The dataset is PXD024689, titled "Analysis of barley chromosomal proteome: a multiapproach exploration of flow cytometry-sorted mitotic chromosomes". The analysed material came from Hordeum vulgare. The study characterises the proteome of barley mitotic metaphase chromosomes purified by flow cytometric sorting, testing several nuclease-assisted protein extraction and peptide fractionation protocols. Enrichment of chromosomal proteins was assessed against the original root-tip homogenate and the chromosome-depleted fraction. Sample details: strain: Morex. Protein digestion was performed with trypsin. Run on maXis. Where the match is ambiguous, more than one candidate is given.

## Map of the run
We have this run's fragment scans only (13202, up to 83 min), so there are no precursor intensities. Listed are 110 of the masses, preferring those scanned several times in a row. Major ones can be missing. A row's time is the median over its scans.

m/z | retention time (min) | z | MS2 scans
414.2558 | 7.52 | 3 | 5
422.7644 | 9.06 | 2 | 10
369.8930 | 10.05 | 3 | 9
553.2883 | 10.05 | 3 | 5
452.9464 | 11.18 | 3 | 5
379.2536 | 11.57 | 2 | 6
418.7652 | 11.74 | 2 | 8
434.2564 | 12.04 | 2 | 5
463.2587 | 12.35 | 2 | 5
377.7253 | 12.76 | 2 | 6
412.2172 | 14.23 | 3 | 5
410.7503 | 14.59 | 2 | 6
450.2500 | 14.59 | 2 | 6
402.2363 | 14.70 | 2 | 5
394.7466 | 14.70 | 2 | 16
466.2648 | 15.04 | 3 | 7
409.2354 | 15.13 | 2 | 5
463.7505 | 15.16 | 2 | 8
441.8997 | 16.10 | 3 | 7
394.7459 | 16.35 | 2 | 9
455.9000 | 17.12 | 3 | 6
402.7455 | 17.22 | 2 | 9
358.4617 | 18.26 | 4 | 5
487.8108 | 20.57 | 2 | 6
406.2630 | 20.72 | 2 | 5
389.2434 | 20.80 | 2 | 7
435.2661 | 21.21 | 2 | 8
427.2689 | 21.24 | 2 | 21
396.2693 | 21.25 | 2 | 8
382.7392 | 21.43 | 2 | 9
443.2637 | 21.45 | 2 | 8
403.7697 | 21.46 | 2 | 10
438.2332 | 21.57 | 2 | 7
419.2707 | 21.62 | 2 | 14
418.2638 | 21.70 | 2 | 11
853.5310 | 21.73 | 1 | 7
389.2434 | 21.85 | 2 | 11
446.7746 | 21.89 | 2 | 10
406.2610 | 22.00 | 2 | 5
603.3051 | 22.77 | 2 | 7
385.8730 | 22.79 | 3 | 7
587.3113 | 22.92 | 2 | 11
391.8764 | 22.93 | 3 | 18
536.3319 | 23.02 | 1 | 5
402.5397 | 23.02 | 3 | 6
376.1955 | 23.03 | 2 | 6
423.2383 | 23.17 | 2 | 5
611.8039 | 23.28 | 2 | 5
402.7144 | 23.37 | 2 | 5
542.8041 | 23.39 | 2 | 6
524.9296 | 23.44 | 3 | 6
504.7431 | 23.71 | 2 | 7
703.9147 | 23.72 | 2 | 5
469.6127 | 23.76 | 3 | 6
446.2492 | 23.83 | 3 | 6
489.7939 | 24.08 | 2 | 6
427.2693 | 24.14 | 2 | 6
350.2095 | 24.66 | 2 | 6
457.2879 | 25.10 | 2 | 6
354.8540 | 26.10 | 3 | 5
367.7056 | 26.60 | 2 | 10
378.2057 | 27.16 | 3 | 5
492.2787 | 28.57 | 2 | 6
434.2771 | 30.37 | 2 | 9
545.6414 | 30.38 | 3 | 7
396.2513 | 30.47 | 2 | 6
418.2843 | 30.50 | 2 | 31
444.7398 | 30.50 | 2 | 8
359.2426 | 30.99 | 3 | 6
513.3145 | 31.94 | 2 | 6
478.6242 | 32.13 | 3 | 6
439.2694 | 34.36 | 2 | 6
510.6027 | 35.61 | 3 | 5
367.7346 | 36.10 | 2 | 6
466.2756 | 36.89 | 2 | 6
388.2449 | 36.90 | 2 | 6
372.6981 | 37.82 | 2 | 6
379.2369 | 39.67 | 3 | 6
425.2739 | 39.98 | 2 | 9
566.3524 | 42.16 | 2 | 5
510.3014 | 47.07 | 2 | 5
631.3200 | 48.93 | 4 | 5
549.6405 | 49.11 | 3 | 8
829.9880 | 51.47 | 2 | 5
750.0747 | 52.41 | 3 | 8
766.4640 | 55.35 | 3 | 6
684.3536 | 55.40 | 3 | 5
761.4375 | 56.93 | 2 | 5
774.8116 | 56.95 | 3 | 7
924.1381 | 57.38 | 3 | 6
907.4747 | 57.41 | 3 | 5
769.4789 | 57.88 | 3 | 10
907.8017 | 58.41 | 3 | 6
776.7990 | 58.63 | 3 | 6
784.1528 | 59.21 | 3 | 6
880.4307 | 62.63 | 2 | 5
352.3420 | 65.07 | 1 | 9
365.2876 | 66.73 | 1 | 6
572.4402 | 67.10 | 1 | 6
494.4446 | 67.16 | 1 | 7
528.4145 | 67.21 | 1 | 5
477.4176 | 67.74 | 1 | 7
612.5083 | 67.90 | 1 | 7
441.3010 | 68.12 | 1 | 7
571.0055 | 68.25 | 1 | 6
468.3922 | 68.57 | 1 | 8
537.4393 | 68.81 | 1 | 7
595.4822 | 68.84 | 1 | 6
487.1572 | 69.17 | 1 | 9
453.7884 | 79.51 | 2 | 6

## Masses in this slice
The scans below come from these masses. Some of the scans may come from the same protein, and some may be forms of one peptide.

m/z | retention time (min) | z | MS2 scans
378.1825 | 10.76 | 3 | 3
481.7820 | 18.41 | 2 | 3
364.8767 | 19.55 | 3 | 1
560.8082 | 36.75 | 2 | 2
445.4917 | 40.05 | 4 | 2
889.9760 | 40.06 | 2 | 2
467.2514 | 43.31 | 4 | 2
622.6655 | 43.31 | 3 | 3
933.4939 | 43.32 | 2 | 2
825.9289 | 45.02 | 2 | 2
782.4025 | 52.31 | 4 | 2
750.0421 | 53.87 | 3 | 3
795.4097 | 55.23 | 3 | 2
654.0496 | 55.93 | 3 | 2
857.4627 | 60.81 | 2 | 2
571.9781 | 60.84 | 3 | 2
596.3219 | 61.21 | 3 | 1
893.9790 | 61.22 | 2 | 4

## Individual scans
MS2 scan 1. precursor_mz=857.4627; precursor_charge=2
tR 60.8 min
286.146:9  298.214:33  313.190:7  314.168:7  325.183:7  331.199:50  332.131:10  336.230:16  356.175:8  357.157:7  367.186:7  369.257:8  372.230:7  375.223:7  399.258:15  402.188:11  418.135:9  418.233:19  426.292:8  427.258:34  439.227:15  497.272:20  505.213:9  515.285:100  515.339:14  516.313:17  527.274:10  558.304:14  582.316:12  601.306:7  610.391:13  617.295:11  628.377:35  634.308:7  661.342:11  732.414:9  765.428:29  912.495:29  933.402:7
Rank 1: ALLEMMIFHLPSPSK - secure
Protein: Uncharacterized protein (LOC123453181, A0A287SV31)
Explained peaks:
ion	m/z
y3	331.20
y4	418.23
y5	515.29
y6	628.38
y7	765.43
y8	912.50
b3	298.21
b4	427.26
b5	558.30
y3-H2O	313.19
y3-NH3	314.17
y5-H2O	497.27

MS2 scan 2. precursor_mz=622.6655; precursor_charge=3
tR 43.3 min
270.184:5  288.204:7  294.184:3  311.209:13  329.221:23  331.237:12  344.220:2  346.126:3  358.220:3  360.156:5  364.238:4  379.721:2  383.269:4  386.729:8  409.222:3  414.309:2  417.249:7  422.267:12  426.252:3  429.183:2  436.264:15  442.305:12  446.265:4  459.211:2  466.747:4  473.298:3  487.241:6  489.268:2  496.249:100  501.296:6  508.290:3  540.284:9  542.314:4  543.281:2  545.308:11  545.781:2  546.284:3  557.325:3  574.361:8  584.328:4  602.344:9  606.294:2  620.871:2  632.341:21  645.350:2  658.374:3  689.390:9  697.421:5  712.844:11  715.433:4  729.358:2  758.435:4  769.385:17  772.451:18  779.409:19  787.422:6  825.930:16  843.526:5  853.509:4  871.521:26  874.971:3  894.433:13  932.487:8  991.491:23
Rank 1: SKILSEEFGWDKDLAK - secure
Protein: Uncharacterized protein (LOC123453181, A0A287SV31)
Explained peaks:
ion	m/z
y3	331.24
y4	446.27
y5	574.36
y6	689.39
y8	932.49
y8 2+	466.75
y9 2+	540.28
y12 2+	712.84
y13 2+	769.39
y14 2+	825.93
b3	329.22
b4	442.31
b6	658.37
b7	787.42
y5-NH3	557.33
b3-H2O	311.21
a4	414.31
internal SEE	346.13
internal LSEE	459.21
Likely co-fragmented peptide: ILHHTIGVPDFSQELR, charge 3, m/z 621.34; its peaks: y2 288.20, b3 364.24, y3 417.25, b4 501.30, y4 545.31, b5 602.34, y5 632.34, b6 715.43, b7 772.45, y6 779.41, b8 871.52, y7 894.43, y8 991.49

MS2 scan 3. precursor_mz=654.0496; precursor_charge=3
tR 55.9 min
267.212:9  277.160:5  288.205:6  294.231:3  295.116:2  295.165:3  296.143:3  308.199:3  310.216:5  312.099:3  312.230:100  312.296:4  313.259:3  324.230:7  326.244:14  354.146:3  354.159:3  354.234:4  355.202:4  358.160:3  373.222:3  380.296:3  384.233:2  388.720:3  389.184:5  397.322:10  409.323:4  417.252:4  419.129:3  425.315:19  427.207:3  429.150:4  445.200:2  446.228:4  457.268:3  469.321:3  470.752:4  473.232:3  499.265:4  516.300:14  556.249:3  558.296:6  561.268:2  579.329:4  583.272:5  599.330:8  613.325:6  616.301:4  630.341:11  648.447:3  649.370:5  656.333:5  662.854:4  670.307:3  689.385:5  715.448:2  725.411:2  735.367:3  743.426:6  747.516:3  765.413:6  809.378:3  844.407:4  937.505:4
Rank 1: VVLLPLPYQGHINPMLR - probable
Protein: Glycosyltransferase (LOC123412582, A0A8I7BFI7)
Explained peaks:
ion	m/z
y2	288.21
y4	516.30
y5	630.34
y6	743.43
y8	937.51
b3	312.23
b4	425.32
a4	397.32
internal PLP	308.20
internal LLP	324.23
internal VLL	326.24
internal PYQ	389.18

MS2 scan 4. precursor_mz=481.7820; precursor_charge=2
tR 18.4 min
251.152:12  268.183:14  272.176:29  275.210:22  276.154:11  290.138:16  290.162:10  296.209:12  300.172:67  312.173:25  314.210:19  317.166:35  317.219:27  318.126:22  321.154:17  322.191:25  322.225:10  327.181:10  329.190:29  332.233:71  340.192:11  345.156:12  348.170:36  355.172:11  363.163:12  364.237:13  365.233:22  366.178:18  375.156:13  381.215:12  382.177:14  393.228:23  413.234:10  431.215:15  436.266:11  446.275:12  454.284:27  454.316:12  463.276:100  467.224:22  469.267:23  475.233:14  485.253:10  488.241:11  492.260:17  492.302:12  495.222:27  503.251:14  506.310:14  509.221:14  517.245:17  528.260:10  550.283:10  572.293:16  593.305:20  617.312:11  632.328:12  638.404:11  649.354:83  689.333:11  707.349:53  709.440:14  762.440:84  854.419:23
Rank 1: TVIWMGKK - secure
Protein: Uncharacterized protein (LOC123453181, A0A287SV31)
Explained peaks:
ion	m/z
y2	275.21
y3	332.23
y4	463.28
y5	649.35
y6	762.44
b3	314.21
y5-NH3	632.33
internal MGK	317.17
internal IWM	431.22
internal WMGK	503.25

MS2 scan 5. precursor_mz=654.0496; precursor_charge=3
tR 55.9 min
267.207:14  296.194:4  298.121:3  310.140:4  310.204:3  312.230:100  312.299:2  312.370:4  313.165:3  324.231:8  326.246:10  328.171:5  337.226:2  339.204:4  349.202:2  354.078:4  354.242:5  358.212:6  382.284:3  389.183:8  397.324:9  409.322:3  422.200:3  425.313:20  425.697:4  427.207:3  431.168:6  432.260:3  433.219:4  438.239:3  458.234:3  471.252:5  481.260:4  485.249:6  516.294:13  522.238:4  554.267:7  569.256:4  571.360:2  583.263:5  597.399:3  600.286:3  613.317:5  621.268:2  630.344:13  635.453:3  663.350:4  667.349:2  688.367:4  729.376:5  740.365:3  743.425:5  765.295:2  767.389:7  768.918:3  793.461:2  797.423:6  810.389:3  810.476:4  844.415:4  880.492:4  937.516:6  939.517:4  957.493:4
The same precursor as scan 3 and at about the same time. Shared peaks include scan 3's b3, b4, y4, y5, y6 and y8.
Rank 1: VVLLPLPYQGHINPMLR - secure
Protein: Glycosyltransferase (LOC123412582, A0A8I7BFI7)
Explained peaks:
ion	m/z
y4	516.29
y5	630.34
y6	743.43
y7	880.49
y8	937.52
y11 2+	663.35
b3	312.23
b4	425.31
b6	635.45
y5-NH3	613.32
internal LLP	324.23
internal VLL	326.25
internal PYQ	389.18
internal PYQGH	583.26

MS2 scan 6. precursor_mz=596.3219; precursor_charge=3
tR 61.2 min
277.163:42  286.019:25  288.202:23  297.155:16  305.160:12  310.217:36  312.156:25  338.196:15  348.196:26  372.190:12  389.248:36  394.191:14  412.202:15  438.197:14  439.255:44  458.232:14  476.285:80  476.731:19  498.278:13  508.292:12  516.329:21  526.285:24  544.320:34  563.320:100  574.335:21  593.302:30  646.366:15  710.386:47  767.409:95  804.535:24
Rank 1: AYLPVIESFGFSSTLR - secure
Protein: Uncharacterized protein (LOC123453181, A0A287SV31)
Explained peaks:
ion	m/z
y2	288.20
y3	389.25
y4	476.29
y5	563.32
y6	710.39
y7	767.41
b3	348.20
b5	544.32
internal PVIE	439.26

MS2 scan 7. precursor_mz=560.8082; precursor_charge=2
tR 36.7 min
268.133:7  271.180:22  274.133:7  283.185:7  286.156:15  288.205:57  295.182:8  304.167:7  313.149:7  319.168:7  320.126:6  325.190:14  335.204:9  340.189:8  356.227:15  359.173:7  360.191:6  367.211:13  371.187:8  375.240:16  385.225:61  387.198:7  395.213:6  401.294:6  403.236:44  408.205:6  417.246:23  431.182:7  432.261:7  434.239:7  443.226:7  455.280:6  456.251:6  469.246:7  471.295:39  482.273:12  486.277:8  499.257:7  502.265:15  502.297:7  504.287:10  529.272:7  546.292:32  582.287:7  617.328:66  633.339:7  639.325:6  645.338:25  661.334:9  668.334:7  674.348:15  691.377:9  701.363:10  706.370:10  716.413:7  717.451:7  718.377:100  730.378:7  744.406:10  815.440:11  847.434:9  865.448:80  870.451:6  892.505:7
Rank 1: (+27.99)-VKFTAEELR - probable
Protein: Uncharacterized protein (LOC123453181, A0A287SV31)
Explained peaks:
ion	m/z
y2	288.21
y3	417.25
y4	546.29
y5	617.33
y6	718.38
y7	865.45
b3	403.24
b4	504.29
y2-NH3	271.18
y7-H2O	847.43
b3-H2O	385.23
b4-H2O	486.28
b7-H2O 2+	408.21
a3	375.24
internal TAEE	431.18

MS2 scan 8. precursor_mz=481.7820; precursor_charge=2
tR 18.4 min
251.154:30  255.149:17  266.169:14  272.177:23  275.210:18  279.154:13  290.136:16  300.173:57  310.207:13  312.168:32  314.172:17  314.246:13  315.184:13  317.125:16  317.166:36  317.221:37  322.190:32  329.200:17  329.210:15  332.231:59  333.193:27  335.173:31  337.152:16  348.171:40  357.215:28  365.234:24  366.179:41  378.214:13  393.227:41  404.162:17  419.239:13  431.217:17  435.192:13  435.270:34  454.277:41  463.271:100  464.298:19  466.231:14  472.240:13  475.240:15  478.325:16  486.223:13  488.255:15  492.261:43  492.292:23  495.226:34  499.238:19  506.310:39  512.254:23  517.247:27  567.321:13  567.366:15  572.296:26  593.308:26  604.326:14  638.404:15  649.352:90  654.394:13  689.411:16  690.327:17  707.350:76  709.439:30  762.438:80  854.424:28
The same precursor as scan 4 and at about the same time. The peaks in common include that scan's y2, y3, y4, y5 and y6.
Rank 1: TVIWMGKK - secure
Protein: Uncharacterized protein (LOC123453181, A0A287SV31)
Explained peaks:
ion	m/z
y2	275.21
y3	332.23
y4	463.27
y5	649.35
y6	762.44

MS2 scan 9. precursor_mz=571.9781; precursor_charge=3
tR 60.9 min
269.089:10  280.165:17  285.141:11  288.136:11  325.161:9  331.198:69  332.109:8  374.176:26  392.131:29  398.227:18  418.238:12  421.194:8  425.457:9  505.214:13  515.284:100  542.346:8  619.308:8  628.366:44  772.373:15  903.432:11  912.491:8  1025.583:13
Same neutral mass as scan 1, at another charge and at about the same time. Recurring here: that scan's y3, y4, y5, y6 and y8.
Rank 1: ALLEMMIFHLPSPSK - probable
Protein: Uncharacterized protein (LOC123453181, A0A287SV31)
Explained peaks:
ion	m/z
y3	331.20
y4	418.24
y5	515.28
y6	628.37
y8	912.49
y9	1025.58
internal LEM	374.18
internal EMM	392.13
internal LEMM	505.21

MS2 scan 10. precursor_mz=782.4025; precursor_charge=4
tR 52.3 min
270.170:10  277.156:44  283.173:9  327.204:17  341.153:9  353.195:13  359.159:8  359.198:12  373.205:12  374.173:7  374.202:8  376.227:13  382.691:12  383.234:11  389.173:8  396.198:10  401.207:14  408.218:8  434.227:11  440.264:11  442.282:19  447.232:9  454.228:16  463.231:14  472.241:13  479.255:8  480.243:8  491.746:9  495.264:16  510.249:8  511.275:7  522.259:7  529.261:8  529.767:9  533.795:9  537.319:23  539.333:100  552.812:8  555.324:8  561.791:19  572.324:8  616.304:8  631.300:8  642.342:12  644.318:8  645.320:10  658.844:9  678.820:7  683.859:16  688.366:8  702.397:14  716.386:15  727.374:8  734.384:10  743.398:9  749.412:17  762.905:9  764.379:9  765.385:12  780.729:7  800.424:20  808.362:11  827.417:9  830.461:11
Rank 1: LYMEARPLEEGLAEAIDDGRIGPRDDPK - probable
Protein: Uncharacterized protein (LOC123453181, A0A287SV31)
Explained peaks:
ion	m/z
y3	359.20
y6	727.37
y14 2+	762.91
y15 2+	827.42
b2	277.16
b6	764.38
b6 2+	382.69
b11 2+	645.32
b6-NH3 2+	374.17
b8-NH3 2+	479.26

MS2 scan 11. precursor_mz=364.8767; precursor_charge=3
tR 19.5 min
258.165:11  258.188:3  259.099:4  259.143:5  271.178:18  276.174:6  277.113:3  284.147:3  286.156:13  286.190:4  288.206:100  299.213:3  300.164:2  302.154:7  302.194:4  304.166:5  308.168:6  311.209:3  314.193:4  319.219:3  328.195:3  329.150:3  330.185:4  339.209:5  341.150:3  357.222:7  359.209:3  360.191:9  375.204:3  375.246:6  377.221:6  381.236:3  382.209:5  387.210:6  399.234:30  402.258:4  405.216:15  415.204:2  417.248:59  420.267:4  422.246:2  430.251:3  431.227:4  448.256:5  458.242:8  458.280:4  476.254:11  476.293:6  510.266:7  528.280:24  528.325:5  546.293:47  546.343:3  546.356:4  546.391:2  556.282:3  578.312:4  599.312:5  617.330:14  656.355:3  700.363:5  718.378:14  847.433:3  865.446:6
Relative to scan 7, the neutral mass is about 27.99 Da lighter. The peaks in common include scan 7's y2, y3, y4, y5, y6 and y7. Shifted by that mass: that scan's b3 to 375.25, b4 to 476.29.
Rank 1: VKFTAEELR - secure
Protein: Uncharacterized protein (LOC123453181, A0A287SV31)
Explained peaks:
ion	m/z
y2	288.21
y3	417.25
y4	546.29
y5	617.33
y6	718.38
y7	865.45
b3	375.25
b4	476.29
y2-NH3	271.18
y3-H2O	399.23
y4-H2O	528.28
y5-H2O	599.31
y5-H2O 2+	300.16
y6-H2O	700.36
y7-H2O	847.43
b4-H2O	458.28
internal KF	276.17
internal KFT-H2O	359.21
internal KFT	377.22
internal KFTA	448.26

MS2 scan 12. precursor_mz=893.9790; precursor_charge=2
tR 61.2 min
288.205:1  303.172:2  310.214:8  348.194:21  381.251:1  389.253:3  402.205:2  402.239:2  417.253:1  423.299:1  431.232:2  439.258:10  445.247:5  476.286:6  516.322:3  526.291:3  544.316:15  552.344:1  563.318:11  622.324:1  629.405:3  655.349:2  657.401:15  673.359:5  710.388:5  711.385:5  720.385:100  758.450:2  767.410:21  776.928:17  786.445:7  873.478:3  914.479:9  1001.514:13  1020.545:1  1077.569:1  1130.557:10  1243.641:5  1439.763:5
The same neutral mass as scan 6, at another charge and at about the same time. Recurring here: scan 6's b3, b5, y2, y3, y4, y5, y6 and y7.
Rank 1: AYLPVIESFGFSSTLR - secure
Protein: Uncharacterized protein (LOC123453181, A0A287SV31)
Explained peaks:
ion	m/z
y2	288.21
y3	389.25
y4	476.29
y5	563.32
y6	710.39
y7	767.41
y8	914.48
y9	1001.51
y10	1130.56
y11	1243.64
y11 2+	622.32
y13	1439.76
y13 2+	720.39
y14 2+	776.93
b3	348.19
b4	445.25
b5	544.32
b6	657.40
b7	786.45
b8	873.48
b9	1020.55
b10	1077.57
y13-H2O 2+	711.39
a4	417.25
a5	516.32
a6	629.41
a7	758.45
internal LPV	310.21
internal LPVI	423.30
internal PVIE	439.26
internal PVIES	526.29
internal PVIESF	673.36

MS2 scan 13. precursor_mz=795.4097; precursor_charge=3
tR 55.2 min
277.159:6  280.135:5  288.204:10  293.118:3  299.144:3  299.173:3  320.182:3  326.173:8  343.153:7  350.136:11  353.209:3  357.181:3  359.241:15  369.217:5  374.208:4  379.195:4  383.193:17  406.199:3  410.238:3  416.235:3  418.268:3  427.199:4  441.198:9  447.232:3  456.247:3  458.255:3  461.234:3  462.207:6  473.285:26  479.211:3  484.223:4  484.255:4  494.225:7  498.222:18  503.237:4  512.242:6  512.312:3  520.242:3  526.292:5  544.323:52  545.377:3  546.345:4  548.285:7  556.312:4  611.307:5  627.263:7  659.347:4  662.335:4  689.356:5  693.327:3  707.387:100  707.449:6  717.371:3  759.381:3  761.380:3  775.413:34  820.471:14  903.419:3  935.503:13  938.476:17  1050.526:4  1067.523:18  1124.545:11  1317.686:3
Rank 1: YRVENLYEGPLDDIYANAIR - secure
Protein: Uncharacterized protein (LOC123453181, A0A287SV31)
Explained peaks:
ion	m/z
y2	288.20
y3	359.24
y4	473.29
y5	544.32
y6	707.39
y7	820.47
y8	935.50
y9	1050.53
y12	1317.69
y12 2+	659.35
b4	548.29
b5	662.34
b6	775.41
b7	938.48
b8	1067.52
b9	1124.55
b10 2+	611.31
b7-NH3 2+	461.23
internal NAI	299.17
internal PLD	326.17
internal YEG	350.14
internal ENL	357.18
internal GPLD	383.19
internal LYE	406.20
internal PLDD	441.20
internal VENL	456.25
internal ENLY	520.24

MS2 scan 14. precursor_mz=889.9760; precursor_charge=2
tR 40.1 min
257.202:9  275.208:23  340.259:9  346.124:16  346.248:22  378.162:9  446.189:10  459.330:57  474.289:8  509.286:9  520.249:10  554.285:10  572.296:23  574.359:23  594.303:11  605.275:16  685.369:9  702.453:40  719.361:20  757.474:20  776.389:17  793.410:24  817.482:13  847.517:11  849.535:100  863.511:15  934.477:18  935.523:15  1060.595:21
Rank 1: ILSEEFGWDKDLAKK - secure
Protein: Uncharacterized protein (LOC123453181, A0A287SV31)
Explained peaks:
ion	m/z
y2	275.21
y3	346.25
y4	459.33
y5	574.36
y6	702.45
y7	817.48
y9	1060.60
b5	572.30
b6	719.36
b7	776.39
b5-H2O	554.29
internal SEE	346.12

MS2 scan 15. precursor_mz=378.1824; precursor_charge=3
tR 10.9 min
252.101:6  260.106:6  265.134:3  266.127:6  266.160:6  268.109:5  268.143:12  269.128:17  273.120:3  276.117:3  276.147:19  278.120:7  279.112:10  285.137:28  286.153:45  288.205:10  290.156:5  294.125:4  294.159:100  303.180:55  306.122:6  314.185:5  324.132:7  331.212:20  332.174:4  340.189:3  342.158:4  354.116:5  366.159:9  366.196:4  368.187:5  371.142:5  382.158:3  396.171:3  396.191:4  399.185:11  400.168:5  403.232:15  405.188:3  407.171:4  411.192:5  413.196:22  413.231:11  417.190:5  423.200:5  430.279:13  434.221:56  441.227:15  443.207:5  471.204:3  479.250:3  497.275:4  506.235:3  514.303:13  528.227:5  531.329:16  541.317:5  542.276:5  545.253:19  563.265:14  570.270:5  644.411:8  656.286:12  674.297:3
Rank 1: GHVFEEMQR - secure
Protein: Uncharacterized protein (LOC123453181, A0A287SV31)
Explained peaks:
ion	m/z
y2	303.18
y3	434.22
y4	563.27
b3	294.16
b4	441.23
b5	570.27
y2-NH3	286.15
y3-NH3	417.19
y4-H2O	545.25
y5-H2O	674.30
b3-H2O	276.15
a3	266.16
a4	413.23
a5	542.28

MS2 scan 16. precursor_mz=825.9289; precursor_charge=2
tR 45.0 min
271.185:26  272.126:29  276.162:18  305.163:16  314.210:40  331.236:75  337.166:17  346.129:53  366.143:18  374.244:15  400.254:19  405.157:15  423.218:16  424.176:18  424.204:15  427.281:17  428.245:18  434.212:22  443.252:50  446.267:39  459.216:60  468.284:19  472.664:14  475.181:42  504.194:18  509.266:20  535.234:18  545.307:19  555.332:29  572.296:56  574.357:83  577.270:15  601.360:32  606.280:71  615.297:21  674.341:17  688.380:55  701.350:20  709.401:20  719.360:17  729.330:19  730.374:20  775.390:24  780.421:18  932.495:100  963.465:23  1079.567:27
Against scan 14, this peptide measures about 128.09 Da lighter. Recurring here: that scan's b5 and b6. Moved by the same mass: that scan's y4 to 331.24 (y3 here), y5 to 446.27 (y4 here), y6 to 574.36 (y5 here), y9 to 932.50 (y8 here).
Rank 1: ILSEEFGWDKDLAK - secure
Protein: Uncharacterized protein (LOC123453181, A0A287SV31)
Explained peaks:
ion	m/z
y3	331.24
y4	446.27
y5	574.36
y8	932.50
y9	1079.57
b3	314.21
b4	443.25
b5	572.30
b6	719.36
y4-H2O	428.25
b6-H2O	701.35
internal SEE	346.13

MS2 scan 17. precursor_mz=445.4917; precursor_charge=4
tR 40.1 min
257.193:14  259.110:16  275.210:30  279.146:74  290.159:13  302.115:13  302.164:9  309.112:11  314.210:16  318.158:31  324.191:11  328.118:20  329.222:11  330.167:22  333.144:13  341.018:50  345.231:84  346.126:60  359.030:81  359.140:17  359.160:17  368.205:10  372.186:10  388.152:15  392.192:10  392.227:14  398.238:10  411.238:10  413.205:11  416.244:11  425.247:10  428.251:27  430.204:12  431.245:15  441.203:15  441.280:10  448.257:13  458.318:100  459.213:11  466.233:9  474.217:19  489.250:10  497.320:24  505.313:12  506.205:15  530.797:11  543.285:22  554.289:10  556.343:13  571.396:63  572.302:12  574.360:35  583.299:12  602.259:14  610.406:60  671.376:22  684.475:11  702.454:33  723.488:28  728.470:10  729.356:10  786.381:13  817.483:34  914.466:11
Same neutral mass as scan 14, in a different charge state and at about the same time. The peaks in common include that scan's b5, y2, y5, y6 and y7.
Rank 1: ILSEEFGWDKDLAKK - secure
Protein: Uncharacterized protein (LOC123453181, A0A287SV31)
Explained peaks:
ion	m/z
y2	275.21
y5	574.36
y6	702.45
y7	817.48
y9 2+	530.80
y12 3+	489.25
b3	314.21
b5	572.30
y3-NH3	329.22
y5-H2O	556.34
b4-H2O	425.25
b5-H2O	554.29

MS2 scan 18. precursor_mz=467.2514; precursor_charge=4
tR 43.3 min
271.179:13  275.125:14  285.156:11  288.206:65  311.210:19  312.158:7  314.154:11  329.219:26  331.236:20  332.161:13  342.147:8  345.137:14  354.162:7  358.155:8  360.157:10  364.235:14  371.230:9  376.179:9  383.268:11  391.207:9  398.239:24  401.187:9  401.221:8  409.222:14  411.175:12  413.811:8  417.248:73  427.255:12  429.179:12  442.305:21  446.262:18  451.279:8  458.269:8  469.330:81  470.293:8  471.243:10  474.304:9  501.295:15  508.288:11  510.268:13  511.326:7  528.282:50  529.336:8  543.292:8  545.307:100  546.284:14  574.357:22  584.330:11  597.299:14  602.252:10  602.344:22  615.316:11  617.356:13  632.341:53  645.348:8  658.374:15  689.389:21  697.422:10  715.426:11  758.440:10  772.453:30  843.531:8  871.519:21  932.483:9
Same neutral mass as scan 2, at another charge and at about the same time. Recurring here: that scan's b3, b4, b6, y3, y4, y5, y6 and y8.
Rank 1: SKILSEEFGWDKDLAK - secure
Protein: Uncharacterized protein (LOC123453181, A0A287SV31)
Explained peaks:
ion	m/z
y3	331.24
y4	446.26
y5	574.36
y6	689.39
y8	932.48
b3	329.22
b4	442.31
b5	529.34
b6	658.37
b3-H2O	311.21
b5-H2O	511.33
Likely co-fragmented peptide: ILHHTIGVPDFSQELR, charge 4, m/z 466.26; its peaks: y2 288.21, b3 364.24, y3 417.25, b4 501.30, y4 545.31, b5 602.34, y5 632.34, b6 715.43, b7 772.45, b8 871.52

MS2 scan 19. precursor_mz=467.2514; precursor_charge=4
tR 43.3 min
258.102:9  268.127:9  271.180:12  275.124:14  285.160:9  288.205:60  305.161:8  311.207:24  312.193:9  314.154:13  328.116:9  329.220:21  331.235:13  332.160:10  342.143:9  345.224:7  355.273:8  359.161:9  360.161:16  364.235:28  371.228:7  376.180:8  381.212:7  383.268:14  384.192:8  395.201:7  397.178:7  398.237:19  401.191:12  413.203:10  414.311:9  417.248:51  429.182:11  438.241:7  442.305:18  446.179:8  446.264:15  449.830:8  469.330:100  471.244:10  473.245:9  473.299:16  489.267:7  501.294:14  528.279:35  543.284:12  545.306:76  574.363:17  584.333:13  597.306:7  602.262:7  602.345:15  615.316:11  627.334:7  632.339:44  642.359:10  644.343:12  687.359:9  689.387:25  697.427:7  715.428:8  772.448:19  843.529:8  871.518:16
The same precursor as scan 18 and at about the same time. Recurring here: that scan's b3, b4, y3, y4, y5 and y6.
Rank 1: SKILSEEFGWDKDLAK - probable
Protein: Uncharacterized protein (LOC123453181, A0A287SV31)
Explained peaks:
ion	m/z
y3	331.24
y4	446.26
y5	574.36
y6	689.39
y7 2+	438.24
b3	329.22
b4	442.31
b3-H2O	311.21
b3-NH3	312.19
a4	414.31
Likely co-fragmented peptide: ILHHTIGVPDFSQELR, charge 4, m/z 466.26; its peaks: y2 288.21, b3 364.24, y3 417.25, b4 501.29, y4 545.31, b5 602.35, y5 632.34, b6 715.43, b7 772.45, b8 871.52

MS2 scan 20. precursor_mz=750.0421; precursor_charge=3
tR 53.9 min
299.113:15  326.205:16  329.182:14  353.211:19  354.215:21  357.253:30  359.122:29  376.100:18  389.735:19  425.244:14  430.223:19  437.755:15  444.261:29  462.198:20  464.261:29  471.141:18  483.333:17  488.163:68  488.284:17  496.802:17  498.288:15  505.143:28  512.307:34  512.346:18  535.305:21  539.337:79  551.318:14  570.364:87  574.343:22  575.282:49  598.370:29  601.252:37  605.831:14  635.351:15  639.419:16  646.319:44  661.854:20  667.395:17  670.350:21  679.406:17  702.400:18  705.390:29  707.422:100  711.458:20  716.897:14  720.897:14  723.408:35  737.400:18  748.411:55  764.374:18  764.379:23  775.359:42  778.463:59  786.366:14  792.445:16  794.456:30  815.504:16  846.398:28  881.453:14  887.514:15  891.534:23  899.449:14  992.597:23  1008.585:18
Rank 1: LYMEARPLEEGLAEAIDDGR - probable
Protein: Uncharacterized protein (LOC123453181, A0A287SV31)
Explained peaks:
ion	m/z
y4	462.20
y5	575.28
y6	646.32
y7	775.36
y8	846.40
b6	764.37

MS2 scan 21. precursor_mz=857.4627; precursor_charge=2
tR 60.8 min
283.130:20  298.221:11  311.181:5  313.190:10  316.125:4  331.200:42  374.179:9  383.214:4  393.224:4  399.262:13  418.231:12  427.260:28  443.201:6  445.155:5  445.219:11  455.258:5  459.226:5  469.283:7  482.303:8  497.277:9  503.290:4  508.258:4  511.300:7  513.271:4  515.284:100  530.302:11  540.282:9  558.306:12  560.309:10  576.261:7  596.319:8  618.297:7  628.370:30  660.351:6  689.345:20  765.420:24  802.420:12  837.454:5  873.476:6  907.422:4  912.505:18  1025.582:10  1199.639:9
Same precursor as scan 1 and at about the same time. Shared peaks include that scan's b4, b5, y3, y4, y5, y6, y7 and y8.
Rank 1: ALLEMMIFHLPSPSK - secure
Protein: Uncharacterized protein (LOC123453181, A0A287SV31)
Explained peaks:
ion	m/z
y3	331.20
y4	418.23
y5	515.28
y6	628.37
y7	765.42
y7 2+	383.21
y8	912.51
y9	1025.58
b4	427.26
b5	558.31
b6	689.35
b7	802.42
b10	1199.64
y3-H2O	313.19
y5-H2O	497.28
b5-H2O	540.28
a4	399.26
a5	530.30
internal LEM	374.18

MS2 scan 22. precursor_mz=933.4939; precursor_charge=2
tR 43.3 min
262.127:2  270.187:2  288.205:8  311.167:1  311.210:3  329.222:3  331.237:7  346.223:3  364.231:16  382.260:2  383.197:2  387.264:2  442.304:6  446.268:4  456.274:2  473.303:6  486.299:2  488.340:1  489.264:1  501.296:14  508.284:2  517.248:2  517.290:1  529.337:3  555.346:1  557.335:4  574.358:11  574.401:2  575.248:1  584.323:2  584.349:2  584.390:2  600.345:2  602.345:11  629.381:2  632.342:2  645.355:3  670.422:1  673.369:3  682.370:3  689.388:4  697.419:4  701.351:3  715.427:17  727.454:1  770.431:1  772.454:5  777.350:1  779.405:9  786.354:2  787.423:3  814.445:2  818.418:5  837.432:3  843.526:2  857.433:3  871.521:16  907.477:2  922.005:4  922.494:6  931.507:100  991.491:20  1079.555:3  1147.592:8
Same neutral mass as scan 2, in a different charge state and at about the same time. Recurring here: scan 2's b3, b4, b7, y3, y4, y5 and y6.
Rank 1: SKILSEEFGWDKDLAK - secure
Protein: Uncharacterized protein (LOC123453181, A0A287SV31)
Explained peaks:
ion	m/z
y3	331.24
y4	446.27
y5	574.36
y6	689.39
y9	1079.56
b3	329.22
b4	442.30
b5	529.34
b7	787.42
y5-NH3	557.34
b3-H2O	311.21

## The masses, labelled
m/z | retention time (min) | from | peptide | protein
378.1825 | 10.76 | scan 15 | GHVFEEMQR | Uncharacterized protein (A0A287SV31)
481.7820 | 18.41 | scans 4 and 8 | TVIWMGKK | Uncharacterized protein (A0A287SV31)
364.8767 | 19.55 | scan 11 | VKFTAEELR | Uncharacterized protein (A0A287SV31)
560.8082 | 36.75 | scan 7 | (+27.99)-VKFTAEELR | Uncharacterized protein (A0A287SV31)
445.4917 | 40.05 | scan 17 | ILSEEFGWDKDLAKK | Uncharacterized protein (A0A287SV31)
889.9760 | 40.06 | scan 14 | ILSEEFGWDKDLAKK | Uncharacterized protein (A0A287SV31)
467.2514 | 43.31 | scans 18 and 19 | SKILSEEFGWDKDLAK | Uncharacterized protein (A0A287SV31)
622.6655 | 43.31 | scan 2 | SKILSEEFGWDKDLAK | Uncharacterized protein (A0A287SV31)
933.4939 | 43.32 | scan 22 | SKILSEEFGWDKDLAK | Uncharacterized protein (A0A287SV31)
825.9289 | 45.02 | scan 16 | ILSEEFGWDKDLAK | Uncharacterized protein (A0A287SV31)
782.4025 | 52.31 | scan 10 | LYMEARPLEEGLAEAIDDGRIGPRDDPK | Uncharacterized protein (A0A287SV31)
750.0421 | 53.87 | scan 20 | LYMEARPLEEGLAEAIDDGR | Uncharacterized protein (A0A287SV31)
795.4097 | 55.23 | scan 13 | YRVENLYEGPLDDIYANAIR | Uncharacterized protein (A0A287SV31)
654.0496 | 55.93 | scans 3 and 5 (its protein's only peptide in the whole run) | VVLLPLPYQGHINPMLR | Glycosyltransferase (A0A8I7BFI7) (rests on one peptide)
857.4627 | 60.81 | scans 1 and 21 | ALLEMMIFHLPSPSK | Uncharacterized protein (A0A287SV31)
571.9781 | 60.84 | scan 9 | ALLEMMIFHLPSPSK | Uncharacterized protein (A0A287SV31)
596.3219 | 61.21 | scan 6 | AYLPVIESFGFSSTLR | Uncharacterized protein (A0A287SV31)
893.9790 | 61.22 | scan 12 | AYLPVIESFGFSSTLR | Uncharacterized protein (A0A287SV31)

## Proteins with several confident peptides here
- Scans 1, 2, 4, 6, 7, 8, 9, 10, 11, 12, 13, 14, 15, 16, 17, 18, 19, 20, 21 and 22: 11 peptides of Uncharacterized protein (LOC123453181, A0A287SV31). These scans cover residues 2-10, 331-345, 349-368, 432-439, 587-614, 617-633, 753-761 and 771-786 of its 843 residues.